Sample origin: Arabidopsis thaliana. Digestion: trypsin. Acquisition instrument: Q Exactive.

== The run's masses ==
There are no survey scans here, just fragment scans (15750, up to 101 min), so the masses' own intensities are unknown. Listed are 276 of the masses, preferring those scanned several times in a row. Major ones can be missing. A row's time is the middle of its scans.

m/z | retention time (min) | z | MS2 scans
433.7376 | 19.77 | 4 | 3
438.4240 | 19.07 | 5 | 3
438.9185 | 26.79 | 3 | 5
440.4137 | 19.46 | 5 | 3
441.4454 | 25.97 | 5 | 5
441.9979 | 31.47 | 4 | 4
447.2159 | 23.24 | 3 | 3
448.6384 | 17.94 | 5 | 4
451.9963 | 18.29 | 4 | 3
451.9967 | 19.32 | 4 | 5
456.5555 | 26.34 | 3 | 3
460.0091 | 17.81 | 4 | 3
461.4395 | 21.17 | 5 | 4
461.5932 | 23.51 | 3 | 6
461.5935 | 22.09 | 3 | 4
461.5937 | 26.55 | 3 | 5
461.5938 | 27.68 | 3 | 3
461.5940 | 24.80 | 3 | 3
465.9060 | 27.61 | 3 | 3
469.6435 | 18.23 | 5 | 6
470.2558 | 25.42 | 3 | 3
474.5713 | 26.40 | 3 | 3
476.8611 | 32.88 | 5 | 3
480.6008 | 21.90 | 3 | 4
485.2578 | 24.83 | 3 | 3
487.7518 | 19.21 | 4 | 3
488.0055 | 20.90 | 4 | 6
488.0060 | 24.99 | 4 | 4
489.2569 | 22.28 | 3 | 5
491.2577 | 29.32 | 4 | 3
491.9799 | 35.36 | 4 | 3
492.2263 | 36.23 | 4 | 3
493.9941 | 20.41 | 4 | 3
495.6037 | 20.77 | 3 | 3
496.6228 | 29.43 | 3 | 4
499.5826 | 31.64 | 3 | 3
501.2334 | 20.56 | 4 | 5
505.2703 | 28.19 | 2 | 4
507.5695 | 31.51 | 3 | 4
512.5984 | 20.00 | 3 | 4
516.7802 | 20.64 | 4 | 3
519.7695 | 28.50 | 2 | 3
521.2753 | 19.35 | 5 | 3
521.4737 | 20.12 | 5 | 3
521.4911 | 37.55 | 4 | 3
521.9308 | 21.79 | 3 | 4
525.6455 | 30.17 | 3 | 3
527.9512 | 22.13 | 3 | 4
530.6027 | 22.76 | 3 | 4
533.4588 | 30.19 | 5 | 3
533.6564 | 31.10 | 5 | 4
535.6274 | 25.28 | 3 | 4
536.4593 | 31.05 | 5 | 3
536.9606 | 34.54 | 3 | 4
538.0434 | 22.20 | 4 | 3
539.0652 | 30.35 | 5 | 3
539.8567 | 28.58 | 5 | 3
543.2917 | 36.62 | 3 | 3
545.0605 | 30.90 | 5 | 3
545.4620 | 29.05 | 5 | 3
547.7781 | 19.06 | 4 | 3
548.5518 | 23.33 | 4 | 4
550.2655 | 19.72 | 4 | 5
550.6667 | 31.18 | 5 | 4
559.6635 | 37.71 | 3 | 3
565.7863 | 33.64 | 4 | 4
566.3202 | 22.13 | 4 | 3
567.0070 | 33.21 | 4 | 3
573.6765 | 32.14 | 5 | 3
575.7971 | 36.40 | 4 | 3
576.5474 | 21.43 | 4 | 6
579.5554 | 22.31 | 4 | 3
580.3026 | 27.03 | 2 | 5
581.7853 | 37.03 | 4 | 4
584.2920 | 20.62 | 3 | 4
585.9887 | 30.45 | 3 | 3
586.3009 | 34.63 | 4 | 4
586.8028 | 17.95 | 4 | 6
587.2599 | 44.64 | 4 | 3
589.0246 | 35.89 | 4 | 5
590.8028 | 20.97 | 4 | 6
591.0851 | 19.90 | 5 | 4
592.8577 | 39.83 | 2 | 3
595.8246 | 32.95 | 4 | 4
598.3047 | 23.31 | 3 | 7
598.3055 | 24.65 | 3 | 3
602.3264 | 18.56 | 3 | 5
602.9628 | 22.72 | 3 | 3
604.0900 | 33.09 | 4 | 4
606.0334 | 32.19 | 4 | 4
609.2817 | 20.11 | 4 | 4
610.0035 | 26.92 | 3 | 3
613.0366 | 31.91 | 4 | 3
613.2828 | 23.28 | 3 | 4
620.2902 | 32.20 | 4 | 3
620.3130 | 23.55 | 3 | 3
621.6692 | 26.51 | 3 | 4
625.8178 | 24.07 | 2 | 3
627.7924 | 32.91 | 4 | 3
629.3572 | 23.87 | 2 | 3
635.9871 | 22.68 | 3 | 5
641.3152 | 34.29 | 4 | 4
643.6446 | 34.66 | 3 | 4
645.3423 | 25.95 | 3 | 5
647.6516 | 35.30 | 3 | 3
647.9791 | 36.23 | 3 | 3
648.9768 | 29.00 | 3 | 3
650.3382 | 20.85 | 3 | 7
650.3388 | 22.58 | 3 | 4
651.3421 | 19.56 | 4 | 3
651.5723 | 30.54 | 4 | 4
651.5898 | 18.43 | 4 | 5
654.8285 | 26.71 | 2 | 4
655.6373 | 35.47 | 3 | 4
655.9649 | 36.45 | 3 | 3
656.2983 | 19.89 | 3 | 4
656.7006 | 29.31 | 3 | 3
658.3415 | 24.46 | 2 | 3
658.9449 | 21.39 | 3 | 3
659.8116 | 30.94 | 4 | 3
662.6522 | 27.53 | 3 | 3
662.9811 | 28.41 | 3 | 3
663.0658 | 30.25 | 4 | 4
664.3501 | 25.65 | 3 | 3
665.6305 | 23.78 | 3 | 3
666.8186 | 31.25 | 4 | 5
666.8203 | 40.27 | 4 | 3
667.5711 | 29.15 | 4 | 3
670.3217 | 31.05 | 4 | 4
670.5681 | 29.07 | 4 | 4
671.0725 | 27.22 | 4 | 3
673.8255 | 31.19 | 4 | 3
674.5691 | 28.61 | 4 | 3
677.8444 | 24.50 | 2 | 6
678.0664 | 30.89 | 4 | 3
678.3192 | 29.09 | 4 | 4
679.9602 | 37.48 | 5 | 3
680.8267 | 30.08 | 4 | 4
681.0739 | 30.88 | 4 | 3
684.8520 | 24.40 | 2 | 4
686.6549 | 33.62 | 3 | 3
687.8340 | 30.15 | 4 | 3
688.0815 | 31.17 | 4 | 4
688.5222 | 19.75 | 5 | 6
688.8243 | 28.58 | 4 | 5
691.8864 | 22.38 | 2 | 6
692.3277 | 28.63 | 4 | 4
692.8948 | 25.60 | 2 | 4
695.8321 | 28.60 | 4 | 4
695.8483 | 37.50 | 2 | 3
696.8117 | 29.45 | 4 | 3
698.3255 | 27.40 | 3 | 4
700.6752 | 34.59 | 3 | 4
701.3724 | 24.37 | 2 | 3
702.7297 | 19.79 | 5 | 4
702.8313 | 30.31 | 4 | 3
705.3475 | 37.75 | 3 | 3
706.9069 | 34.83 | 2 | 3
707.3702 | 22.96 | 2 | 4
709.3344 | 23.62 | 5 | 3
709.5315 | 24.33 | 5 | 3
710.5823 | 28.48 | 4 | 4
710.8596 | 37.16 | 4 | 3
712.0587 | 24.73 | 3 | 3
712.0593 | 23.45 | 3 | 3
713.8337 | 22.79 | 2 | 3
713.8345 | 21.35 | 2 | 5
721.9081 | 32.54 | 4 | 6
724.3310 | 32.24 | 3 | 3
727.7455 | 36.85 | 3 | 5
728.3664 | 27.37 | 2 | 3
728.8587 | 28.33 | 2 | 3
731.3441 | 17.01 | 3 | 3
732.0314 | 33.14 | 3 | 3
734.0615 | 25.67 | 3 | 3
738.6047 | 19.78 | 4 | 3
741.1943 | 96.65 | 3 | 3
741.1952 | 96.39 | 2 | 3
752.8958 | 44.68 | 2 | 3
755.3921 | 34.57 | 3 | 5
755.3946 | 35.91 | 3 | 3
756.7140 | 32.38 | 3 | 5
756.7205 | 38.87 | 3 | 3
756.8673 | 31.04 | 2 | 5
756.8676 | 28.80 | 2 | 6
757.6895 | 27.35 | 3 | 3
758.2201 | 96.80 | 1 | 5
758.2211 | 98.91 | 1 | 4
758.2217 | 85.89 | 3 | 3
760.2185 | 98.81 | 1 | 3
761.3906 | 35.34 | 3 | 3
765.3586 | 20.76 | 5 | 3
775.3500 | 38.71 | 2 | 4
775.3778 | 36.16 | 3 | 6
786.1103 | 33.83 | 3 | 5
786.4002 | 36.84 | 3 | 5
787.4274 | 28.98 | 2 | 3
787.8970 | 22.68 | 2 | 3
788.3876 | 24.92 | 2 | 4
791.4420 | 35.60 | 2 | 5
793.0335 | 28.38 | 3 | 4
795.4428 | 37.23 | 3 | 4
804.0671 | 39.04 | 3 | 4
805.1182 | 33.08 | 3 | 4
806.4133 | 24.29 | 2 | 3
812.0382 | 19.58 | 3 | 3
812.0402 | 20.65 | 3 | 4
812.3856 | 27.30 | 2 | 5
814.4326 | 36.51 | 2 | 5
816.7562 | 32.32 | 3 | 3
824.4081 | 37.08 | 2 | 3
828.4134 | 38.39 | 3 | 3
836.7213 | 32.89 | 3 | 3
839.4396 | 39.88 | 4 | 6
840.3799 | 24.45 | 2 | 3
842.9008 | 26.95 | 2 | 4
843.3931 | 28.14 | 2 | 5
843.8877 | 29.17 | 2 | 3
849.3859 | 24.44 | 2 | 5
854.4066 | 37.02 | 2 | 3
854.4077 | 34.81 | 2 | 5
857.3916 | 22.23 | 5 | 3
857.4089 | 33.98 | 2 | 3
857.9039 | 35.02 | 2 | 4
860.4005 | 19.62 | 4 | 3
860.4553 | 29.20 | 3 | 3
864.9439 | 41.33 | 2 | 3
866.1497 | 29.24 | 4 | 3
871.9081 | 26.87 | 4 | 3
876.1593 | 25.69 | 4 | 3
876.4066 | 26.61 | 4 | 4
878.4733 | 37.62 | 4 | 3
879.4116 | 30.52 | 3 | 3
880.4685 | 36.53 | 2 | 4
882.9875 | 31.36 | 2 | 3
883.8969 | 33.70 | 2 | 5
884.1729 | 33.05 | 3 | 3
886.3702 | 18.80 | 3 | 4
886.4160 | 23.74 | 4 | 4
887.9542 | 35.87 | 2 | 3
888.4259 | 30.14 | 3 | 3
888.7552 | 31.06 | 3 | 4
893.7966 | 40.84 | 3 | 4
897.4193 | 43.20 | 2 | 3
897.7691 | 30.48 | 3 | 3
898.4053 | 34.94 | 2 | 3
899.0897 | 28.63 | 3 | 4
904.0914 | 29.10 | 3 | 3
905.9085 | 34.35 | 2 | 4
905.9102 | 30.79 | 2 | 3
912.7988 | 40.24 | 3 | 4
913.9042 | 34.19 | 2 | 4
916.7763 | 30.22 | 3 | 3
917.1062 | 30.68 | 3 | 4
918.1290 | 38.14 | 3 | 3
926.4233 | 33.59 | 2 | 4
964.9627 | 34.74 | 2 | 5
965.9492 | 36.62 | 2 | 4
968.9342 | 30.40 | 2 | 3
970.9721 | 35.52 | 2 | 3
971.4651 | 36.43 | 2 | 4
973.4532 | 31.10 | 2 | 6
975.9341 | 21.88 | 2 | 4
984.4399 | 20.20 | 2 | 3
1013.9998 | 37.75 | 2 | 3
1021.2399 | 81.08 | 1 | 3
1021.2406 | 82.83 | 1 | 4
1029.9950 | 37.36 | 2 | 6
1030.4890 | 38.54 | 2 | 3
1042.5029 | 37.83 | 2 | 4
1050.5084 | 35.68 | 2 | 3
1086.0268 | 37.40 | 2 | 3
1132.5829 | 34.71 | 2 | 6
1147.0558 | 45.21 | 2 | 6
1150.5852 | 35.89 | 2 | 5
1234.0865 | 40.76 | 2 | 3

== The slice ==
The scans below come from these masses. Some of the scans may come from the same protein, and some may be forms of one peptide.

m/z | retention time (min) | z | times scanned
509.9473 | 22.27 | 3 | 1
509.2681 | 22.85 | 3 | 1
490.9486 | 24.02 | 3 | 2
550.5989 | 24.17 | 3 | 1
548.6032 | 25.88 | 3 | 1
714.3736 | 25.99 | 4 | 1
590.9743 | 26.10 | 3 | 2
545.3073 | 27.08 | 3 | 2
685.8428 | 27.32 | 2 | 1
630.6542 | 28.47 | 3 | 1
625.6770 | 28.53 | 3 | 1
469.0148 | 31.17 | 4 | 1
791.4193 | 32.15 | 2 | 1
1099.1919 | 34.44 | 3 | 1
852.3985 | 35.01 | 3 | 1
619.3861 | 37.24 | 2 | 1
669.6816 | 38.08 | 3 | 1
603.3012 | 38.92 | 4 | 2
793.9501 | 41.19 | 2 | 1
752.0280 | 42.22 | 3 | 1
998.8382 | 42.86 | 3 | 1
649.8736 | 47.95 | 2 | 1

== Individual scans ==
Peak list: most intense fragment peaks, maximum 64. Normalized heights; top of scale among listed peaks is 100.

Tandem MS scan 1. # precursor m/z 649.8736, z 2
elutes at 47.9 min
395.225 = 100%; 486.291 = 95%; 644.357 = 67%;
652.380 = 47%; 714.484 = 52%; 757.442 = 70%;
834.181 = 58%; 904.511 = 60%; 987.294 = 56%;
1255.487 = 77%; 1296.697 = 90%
Putative peptide: (-17.03)-QIVAFLSAPLEK
Reliability: strong
Protein: Vacuolar protein sorting-associated protein 35C (VPS35C, A8R7K9)
Assigned peaks:
395.225 → b4
486.291 → y4
644.357 → y6
757.442 → y7
904.511 → y8

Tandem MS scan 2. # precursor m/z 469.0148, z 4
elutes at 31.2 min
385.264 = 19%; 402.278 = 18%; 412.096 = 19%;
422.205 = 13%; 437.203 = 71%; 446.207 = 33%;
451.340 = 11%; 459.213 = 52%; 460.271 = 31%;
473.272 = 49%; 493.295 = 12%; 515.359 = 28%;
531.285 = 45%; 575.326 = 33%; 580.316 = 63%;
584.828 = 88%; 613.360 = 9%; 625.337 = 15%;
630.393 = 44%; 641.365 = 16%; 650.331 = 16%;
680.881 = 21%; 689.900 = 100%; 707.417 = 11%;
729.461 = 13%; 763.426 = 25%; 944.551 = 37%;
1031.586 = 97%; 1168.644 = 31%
Putative peptide: LFSFPLHSSQVDIVKR
Reliability: very strong
Protein: Trafficking protein particle complex II-specific subunit 120 homolog (TRS120, Q9FY61)
Assigned peaks:
402.278 → y3
460.271 → y12+++
515.359 → y4
584.828 → y10++
613.360 → y5-NH3
630.393 → y5
641.365 → y11++
680.881 → y12-H2O++
689.900 → y12++
729.461 → y6
763.426 → y13++
944.551 → y8
1031.586 → y9
1168.644 → y10

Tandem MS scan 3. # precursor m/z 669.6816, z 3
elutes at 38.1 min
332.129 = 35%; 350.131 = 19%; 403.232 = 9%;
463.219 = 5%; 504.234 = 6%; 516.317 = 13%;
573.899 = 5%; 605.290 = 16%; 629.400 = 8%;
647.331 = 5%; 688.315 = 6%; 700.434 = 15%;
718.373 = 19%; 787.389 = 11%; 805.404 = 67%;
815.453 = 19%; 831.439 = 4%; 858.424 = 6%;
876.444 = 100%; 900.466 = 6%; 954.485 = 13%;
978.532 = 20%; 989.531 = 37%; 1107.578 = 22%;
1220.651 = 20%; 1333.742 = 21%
Putative peptide: VSEDDKLIEYDALLLDR
Reliability: very strong
Protein: phosphoenolpyruvate carboxylase (AT9943_LOCUS9249, A0A7G2EJX0)
Assigned peaks:
403.232 → y3
463.219 → internal YDAL
516.317 → y4
629.400 → y5
700.434 → y6
787.389 → b7
815.453 → y7
900.466 → b8
954.485 → y16++
978.532 → y8
1107.578 → y9
1220.651 → y10
1333.742 → y11

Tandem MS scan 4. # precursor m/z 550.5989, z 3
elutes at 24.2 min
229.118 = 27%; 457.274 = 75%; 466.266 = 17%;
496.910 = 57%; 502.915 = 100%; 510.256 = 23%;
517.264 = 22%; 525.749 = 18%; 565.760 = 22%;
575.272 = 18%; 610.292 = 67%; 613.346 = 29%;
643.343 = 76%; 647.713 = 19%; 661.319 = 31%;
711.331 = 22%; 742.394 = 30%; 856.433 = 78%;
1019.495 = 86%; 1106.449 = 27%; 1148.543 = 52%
Putative peptide: EVTTAEYNEFYRK
Reliability: very strong
Protein: Heat shock protein 90-6, mitochondrial (HSP90-6, F4JFN3)
Assigned peaks:
229.118 → b2
510.256 → y7++
565.760 → y8-H2O++
610.292 → y9++
613.346 → y4
711.331 → y11++
742.394 → y5
856.433 → y6
1019.495 → y7
1148.543 → y8

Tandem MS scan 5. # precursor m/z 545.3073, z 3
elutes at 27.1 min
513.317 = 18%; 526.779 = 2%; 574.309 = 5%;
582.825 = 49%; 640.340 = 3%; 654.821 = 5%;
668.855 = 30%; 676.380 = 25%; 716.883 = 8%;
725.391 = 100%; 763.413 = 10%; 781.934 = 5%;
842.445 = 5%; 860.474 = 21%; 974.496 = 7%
Putative peptide: AILGDVRDKLYNTR
Reliability: strong
Protein: phosphoenolpyruvate carboxylase (AT9943_LOCUS9249, A0A7G2EJX0)
Assigned peaks:
513.317 → internal RDKL
574.309 → y9-NH3++
582.825 → y9++
640.340 → y10++
668.855 → y11++
716.883 → y12-NH3++
725.391 → y12++
781.934 → y13++

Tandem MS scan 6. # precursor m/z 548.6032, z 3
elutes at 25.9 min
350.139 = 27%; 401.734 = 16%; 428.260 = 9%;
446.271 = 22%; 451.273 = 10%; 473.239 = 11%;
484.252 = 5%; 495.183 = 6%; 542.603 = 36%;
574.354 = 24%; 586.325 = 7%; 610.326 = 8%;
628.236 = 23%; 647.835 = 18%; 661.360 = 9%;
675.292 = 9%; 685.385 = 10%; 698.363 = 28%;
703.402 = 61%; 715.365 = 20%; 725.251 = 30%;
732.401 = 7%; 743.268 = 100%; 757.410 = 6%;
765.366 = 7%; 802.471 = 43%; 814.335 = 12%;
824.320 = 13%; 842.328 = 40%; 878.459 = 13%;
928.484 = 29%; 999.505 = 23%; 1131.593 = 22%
Putative peptide: (-17.03)-QHTYDDVVEKVAEK
Reliability: very strong
Protein: Ubiquitin C-terminal hydrolase 12 (UBP12, Q9FPT1)
Assigned peaks:
350.139 → b3
401.734 → y7++
451.273 → y8++
542.603 → parent-H2O+++
574.354 → y5
628.236 → b5
647.835 → y11++
685.385 → y6-H2O
698.363 → y12++
703.402 → y6
725.251 → b6-H2O
743.268 → b6
802.471 → y7
814.335 → a7
824.320 → b7-H2O
842.328 → b7
1131.593 → y10

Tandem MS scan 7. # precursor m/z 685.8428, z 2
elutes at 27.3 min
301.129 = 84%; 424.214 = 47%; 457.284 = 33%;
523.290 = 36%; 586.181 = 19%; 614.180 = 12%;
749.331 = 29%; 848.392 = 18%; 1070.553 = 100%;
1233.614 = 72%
Putative peptide: HYSDVFVVGGYK
Reliability: strong
Protein: Ubiquitin C-terminal hydrolase 12 (UBP12, Q9FPT1) (or a close relative)
Assigned peaks:
301.129 → b2
424.214 → y4
523.290 → y5
749.331 → b6
848.392 → b7
1070.553 → y10
1233.614 → y11

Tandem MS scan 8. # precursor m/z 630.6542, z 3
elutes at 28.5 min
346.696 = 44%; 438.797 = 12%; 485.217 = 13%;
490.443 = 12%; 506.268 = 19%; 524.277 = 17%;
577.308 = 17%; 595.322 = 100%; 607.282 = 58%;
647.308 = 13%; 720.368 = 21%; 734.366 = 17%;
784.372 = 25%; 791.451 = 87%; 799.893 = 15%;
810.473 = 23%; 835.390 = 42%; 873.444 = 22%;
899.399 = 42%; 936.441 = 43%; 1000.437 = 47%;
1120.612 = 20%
Putative peptide: VHTSVAPVVTDLGEM(+15.99)YR
Reliability: very strong
Protein: Protein transport protein SEC24 A (SEC24A, Q9SFU0)
Assigned peaks:
346.696 → b7++
485.217 → y3
506.268 → b5-H2O
524.277 → b5
577.308 → b6-H2O
595.322 → b6
607.282 → y5-CH4SO
720.368 → y6-CH4SO
784.372 → y6
791.451 → b8
899.399 → y7
936.441 → y8-CH4SO
1000.437 → y8

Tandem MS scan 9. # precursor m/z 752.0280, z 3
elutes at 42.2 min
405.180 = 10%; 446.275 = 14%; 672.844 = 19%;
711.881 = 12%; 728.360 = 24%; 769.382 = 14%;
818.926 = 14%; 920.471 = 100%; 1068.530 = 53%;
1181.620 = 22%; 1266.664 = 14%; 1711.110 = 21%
Putative peptide: DVYGAFEQYLGLEHADTTPK
Reliability: weak
Protein: Ubiquitin C-terminal hydrolase 12 (UBP12, Q9FPT1), if the peptide is right
Assigned peaks:
672.844 → y12++
728.360 → y13-NH3++
769.382 → y7
1068.530 → y10
1181.620 → y11

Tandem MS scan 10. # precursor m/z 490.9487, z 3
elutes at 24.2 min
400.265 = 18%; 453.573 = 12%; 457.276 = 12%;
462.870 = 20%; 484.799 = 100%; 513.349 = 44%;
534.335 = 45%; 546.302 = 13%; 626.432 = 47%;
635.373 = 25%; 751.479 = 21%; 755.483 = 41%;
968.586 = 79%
Putative peptide: SNTTVGGVEILKPR
Reliability: very strong
Protein: Insulin-degrading enzyme-like 1, peroxisomal (PXM16, O22941)
Assigned peaks:
400.265 → y3
484.799 → y9++
513.349 → y4
534.335 → y10++
626.432 → y5
635.373 → y12++
755.483 → y6
968.586 → y9

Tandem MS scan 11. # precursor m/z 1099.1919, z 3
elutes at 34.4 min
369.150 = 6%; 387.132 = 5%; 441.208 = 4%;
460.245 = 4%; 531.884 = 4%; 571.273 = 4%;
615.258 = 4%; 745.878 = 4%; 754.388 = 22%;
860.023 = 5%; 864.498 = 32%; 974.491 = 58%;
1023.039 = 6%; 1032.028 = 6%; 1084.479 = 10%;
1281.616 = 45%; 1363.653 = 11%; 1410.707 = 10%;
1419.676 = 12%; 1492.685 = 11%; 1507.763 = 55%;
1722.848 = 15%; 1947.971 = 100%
Putative peptide: ALEEQYGGEEELPQTNPGFNNNPPFKFTK
Reliability: strong
Protein: Ubiquitin C-terminal hydrolase 12 (UBP12, Q9FPT1)
Assigned peaks:
441.208 → internal PQTN
571.273 → b5
745.878 → y13-NH3++
754.388 → y13++
864.498 → y7
974.491 → y17++
1281.616 → y23++
1410.707 → y12
1507.763 → y13
1722.848 → y15
1947.971 → y17

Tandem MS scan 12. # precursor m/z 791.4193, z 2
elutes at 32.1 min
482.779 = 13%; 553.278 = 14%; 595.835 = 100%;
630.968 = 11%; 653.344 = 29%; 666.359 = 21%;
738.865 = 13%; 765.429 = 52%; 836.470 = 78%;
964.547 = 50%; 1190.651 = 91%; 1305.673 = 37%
Putative peptide: LYDPEKAVLSYAGR
Reliability: very strong
Protein: Ubiquitin C-terminal hydrolase 12 (UBP12, Q9FPT1)
Assigned peaks:
482.779 → y9++
553.278 → y5
595.835 → y11++
653.344 → y12++
666.359 → y6
765.429 → y7
836.470 → y8
964.547 → y9
1190.651 → y11
1305.673 → y12

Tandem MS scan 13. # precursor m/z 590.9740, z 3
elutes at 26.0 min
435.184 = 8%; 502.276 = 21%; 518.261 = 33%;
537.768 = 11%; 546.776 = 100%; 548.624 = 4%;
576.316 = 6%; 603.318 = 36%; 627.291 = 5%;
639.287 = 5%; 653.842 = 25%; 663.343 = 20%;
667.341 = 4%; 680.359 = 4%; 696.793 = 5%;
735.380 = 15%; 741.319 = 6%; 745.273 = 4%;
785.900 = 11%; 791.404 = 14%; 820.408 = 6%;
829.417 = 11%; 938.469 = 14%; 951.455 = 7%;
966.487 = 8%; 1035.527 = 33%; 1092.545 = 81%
Putative peptide: ISTYTIGPFQSSKGER
Reliability: very strong
Protein: Heat shock 70 kDa protein 15 (HSP70-15, F4HQD4) (or a close relative)
Assigned peaks:
518.261 → y9++
537.768 → y10-H2O++
546.776 → y10++
576.316 → y5
603.318 → y11++
653.842 → y12++
663.343 → y6
735.380 → y13++
785.900 → y14++
791.404 → y7
820.408 → y15-H2O++
829.417 → y15++
938.469 → y8
1035.527 → y9
1092.545 → y10

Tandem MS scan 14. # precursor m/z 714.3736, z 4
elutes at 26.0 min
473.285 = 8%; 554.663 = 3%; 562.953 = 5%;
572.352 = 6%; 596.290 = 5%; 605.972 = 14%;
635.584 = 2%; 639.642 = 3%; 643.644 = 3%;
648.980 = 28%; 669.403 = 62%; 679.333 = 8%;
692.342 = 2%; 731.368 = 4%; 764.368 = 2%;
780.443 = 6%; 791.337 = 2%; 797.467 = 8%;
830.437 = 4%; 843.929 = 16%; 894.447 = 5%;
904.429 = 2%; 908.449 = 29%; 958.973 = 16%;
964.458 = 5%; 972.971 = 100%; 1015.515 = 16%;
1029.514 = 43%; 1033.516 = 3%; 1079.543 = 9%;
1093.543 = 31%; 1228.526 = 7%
Putative peptide: (-17.03)-QNHTYRPNRPLTPQEELQPVGQIR
Reliability: strong
Protein: Ubiquitin C-terminal hydrolase 12 (UBP12, Q9FPT1)
Assigned peaks:
473.285 → y4
562.953 → b14+++
572.352 → y5
605.972 → b15+++
648.980 → b16+++
669.403 → y6
731.368 → b12++
780.443 → y7-NH3
797.467 → y7
843.929 → b14++
908.449 → b15++
964.458 → b16-NH3++
972.971 → b16++
1029.514 → b17++
1093.543 → b18++

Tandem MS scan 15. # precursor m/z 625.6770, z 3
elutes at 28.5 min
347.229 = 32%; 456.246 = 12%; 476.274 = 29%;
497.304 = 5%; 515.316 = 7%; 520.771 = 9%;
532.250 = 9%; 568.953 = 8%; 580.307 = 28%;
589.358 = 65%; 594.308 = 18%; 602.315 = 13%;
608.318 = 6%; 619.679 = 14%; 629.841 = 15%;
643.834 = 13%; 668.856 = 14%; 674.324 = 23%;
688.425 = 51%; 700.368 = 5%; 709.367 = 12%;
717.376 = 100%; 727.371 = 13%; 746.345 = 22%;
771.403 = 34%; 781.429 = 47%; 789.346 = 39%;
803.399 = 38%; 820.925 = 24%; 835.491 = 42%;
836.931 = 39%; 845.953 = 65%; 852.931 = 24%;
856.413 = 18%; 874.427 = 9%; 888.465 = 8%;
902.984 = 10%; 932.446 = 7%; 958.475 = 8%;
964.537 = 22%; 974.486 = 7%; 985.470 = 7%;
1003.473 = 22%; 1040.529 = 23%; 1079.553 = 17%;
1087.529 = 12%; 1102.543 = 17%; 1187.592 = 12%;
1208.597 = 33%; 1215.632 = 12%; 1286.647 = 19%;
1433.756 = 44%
Putative peptide: ALEKPKEDEFVLELSK
Reliability: very strong
Protein: Ubiquitin C-terminal hydrolase 12 (UBP12, Q9FPT1)
Assigned peaks:
347.229 → y3
456.246 → b8++
476.274 → y4
520.771 → b9++
589.358 → y5
594.308 → b10++
619.679 → parent-H2O+++
643.834 → b11++
668.856 → y11++
688.425 → y6
700.368 → b12++
717.376 → y12++
781.429 → y13++
835.491 → y7
836.931 → y14-H2O++
845.953 → y14++
964.537 → y8
1040.529 → b9
1079.553 → y9
1187.592 → b10
1208.597 → y10
1286.647 → b11
1433.756 → y12

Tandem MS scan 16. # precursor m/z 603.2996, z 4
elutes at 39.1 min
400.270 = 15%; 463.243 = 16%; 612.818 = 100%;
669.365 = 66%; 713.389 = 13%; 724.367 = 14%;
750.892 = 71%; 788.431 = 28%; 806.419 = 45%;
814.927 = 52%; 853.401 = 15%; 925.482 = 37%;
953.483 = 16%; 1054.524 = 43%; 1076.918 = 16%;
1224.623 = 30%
Putative peptide: DVYGAFEQYLGLEHADTTPKR
Reliability: strong
Protein: Ubiquitin C-terminal hydrolase 12 (UBP12, Q9FPT1)
Assigned peaks:
400.270 → y3
463.243 → y8++
612.818 → y11++
669.365 → y12++
750.892 → y13++
788.431 → y7
806.419 → y14-NH3++
814.927 → y14++
925.482 → y8
1054.524 → y9
1224.623 → y11

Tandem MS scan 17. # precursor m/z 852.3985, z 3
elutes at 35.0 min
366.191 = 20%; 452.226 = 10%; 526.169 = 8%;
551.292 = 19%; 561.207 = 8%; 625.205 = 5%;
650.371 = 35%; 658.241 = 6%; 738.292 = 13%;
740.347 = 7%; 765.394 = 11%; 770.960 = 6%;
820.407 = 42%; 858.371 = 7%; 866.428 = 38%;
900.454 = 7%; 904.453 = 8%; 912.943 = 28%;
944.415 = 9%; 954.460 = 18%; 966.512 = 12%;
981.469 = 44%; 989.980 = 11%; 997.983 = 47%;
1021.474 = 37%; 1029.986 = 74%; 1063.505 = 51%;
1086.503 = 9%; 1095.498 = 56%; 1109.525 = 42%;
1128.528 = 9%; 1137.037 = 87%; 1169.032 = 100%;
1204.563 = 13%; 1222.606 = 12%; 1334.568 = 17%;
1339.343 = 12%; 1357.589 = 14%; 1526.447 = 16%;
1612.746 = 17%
Putative peptide: FAFMSM(+15.99)GRPEYLQDTDVVYNR
Reliability: very strong
Protein: Ubiquitin C-terminal hydrolase 12 (UBP12, Q9FPT1)
Assigned peaks:
452.226 → y3
551.292 → y4
650.371 → y5
765.394 → y6
866.428 → y7
912.943 → y15++
944.415 → b8
981.469 → y8
997.983 → y17-CH4SO++
1021.474 → y17-NH3++
1029.986 → y17++
1063.505 → y18-CH4SO++
1086.503 → y18-H2O++
1095.498 → y18++
1109.525 → y9
1137.037 → y19-CH4SO++
1169.032 → y19++
1204.563 → y20++
1222.606 → y10

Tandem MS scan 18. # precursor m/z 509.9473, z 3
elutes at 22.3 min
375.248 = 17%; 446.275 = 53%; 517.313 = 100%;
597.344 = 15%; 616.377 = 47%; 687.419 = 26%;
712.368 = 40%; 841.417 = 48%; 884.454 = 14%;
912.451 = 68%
Putative peptide: GRVVGQDEAVAAISR
Reliability: strong
Protein: Chaperone protein ClpD, chloroplastic (CLPD, P42762)
Assigned peaks:
446.275 → y4
517.313 → y5
597.344 → b6
616.377 → y6
687.419 → y7
712.368 → b7
841.417 → b8
884.454 → a9
912.451 → b9

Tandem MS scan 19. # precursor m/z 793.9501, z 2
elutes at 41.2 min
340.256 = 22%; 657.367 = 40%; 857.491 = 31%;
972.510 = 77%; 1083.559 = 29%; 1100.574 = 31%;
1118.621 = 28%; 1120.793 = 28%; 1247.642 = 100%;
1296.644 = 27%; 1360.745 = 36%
Putative peptide: LLIFQN(+0.98)SLPSLGAGR
Reliability: strong
Protein: Protein transport protein SEC24 A (SEC24A, Q9SFU0)
Assigned peaks:
340.256 → b3
657.367 → y7
857.491 → y9
972.510 → y10
1083.559 → y11-NH3
1100.574 → y11
1247.642 → y12
1360.745 → y13

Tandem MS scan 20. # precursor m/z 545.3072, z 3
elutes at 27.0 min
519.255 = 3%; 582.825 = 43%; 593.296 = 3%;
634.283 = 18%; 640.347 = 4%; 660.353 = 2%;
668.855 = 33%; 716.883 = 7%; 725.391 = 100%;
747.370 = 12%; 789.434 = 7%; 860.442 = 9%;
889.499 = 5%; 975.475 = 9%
Same precursor as scan 5 and at about the same time. Shared peaks include that scan's y9++, y10++, y11++ and y12++.
Putative peptide: AILGDVRDKLYNTR
Reliability: strong
Protein: phosphoenolpyruvate carboxylase (AT9943_LOCUS9249, A0A7G2EJX0)
Assigned peaks:
582.825 → y9++
640.347 → y10++
668.855 → y11++
716.883 → y12-NH3++
725.391 → y12++

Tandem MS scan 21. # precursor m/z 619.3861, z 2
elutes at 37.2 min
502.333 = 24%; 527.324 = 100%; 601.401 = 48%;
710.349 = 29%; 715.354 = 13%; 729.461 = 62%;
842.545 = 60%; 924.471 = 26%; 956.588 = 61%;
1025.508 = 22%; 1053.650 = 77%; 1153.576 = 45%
Putative peptide: ALPNLQVLTLR
Reliability: very strong
Protein: Receptor like protein 23 (RLP23, O48849)
Assigned peaks:
502.333 → y4
527.324 → y9++
601.401 → y5
729.461 → y6
842.545 → y7
956.588 → y8
1053.650 → y9

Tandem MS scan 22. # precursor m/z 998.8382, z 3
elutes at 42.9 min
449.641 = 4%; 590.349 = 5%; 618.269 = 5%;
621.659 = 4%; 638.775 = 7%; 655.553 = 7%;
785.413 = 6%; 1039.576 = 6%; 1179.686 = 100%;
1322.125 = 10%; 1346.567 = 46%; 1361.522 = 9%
Putative peptide: AVYHM(+15.99)PTTENDAPTASIPLALQSLFYK
Reliability: weak
Protein: Ubiquitin C-terminal hydrolase 12 (UBP12, Q9FPT1) (or a close relative), if the peptide is right
Assigned peaks:
590.349 → y10++
618.269 → b5
785.413 → y6
1179.686 → y10
1346.567 → b12

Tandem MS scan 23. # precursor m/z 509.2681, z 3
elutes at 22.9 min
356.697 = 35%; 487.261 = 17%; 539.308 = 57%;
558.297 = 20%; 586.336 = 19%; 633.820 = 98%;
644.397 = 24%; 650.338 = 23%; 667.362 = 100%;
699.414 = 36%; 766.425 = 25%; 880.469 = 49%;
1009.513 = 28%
Putative peptide: LQQFENVQNLHR
Reliability: strong
Protein: Protein VAC14 homolog (VAC14, Q9ZU97)
Assigned peaks:
539.308 → y4
633.820 → y10-H2O++
650.338 → y5-NH3
667.362 → y5
766.425 → y6
880.469 → y7
1009.513 → y8

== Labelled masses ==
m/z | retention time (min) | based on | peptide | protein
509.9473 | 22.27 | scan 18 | GRVVGQDEAVAAISR | CLPD
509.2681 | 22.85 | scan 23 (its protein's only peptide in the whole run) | LQQFENVQNLHR | VAC14 (rests on one peptide)
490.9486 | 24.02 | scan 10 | SNTTVGGVEILKPR | PXM16
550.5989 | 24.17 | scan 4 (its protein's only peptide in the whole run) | EVTTAEYNEFYRK | HSP90-6 (rests on one peptide)
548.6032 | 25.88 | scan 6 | (-17.03)-QHTYDDVVEKVAEK | UBP12
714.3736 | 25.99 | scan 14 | (-17.03)-QNHTYRPNRPLTPQEELQPVGQIR | UBP12
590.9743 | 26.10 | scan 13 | ISTYTIGPFQSSKGER | HSP70-15 (or a close relative)
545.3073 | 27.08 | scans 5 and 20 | AILGDVRDKLYNTR | phosphoenolpyruvate carboxylase (A0A7G2EJX0)
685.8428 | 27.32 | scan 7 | HYSDVFVVGGYK | UBP12 (or a close relative)
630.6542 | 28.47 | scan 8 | VHTSVAPVVTDLGEM(+15.99)YR | SEC24A
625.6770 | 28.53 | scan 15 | ALEKPKEDEFVLELSK | UBP12
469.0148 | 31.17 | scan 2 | LFSFPLHSSQVDIVKR | TRS120
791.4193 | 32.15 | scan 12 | LYDPEKAVLSYAGR | UBP12
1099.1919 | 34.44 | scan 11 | ALEEQYGGEEELPQTNPGFNNNPPFKFTK | UBP12
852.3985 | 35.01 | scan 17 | FAFMSM(+15.99)GRPEYLQDTDVVYNR | UBP12
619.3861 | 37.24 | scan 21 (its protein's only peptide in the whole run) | ALPNLQVLTLR | RLP23 (rests on one peptide)
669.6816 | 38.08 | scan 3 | VSEDDKLIEYDALLLDR | phosphoenolpyruvate carboxylase (A0A7G2EJX0)
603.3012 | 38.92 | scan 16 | DVYGAFEQYLGLEHADTTPKR | UBP12
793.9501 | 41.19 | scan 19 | LLIFQN(+0.98)SLPSLGAGR | SEC24A
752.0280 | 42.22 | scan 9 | DVYGAFEQYLGLEHADTTPK (uncertain) | UBP12, if the peptide is right
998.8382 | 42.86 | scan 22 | AVYHM(+15.99)PTTENDAPTASIPLALQSLFYK (uncertain) | UBP12 (or a close relative), if the peptide is right
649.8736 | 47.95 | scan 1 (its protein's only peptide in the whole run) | (-17.03)-QIVAFLSAPLEK | VPS35C (rests on one peptide)

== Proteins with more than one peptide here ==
- Scans 3, 5 and 20: 2 peptides of phosphoenolpyruvate carboxylase (AT9943_LOCUS9249, A0A7G2EJX0). These scans cover residues 24-40 and 366-379 of its 1221 residues.
- Scans 6, 7, 11, 12, 14, 15, 16 and 17: 8 peptides of Ubiquitin C-terminal hydrolase 12 (UBP12, Q9FPT1). These scans cover residues 72-83, 484-512, 634-657, 698-711, 808-837, 1052-1072 and 1077-1097 of its 1116 residues. 1 of the peptides could also come from a close relative. Scans 9 and 22 may belong here too.
- Scans 8 and 19: 2 peptides of Protein transport protein SEC24 A (SEC24A, Q9SFU0). These scans cover residues 576-590 and 761-777 of its 1038 residues.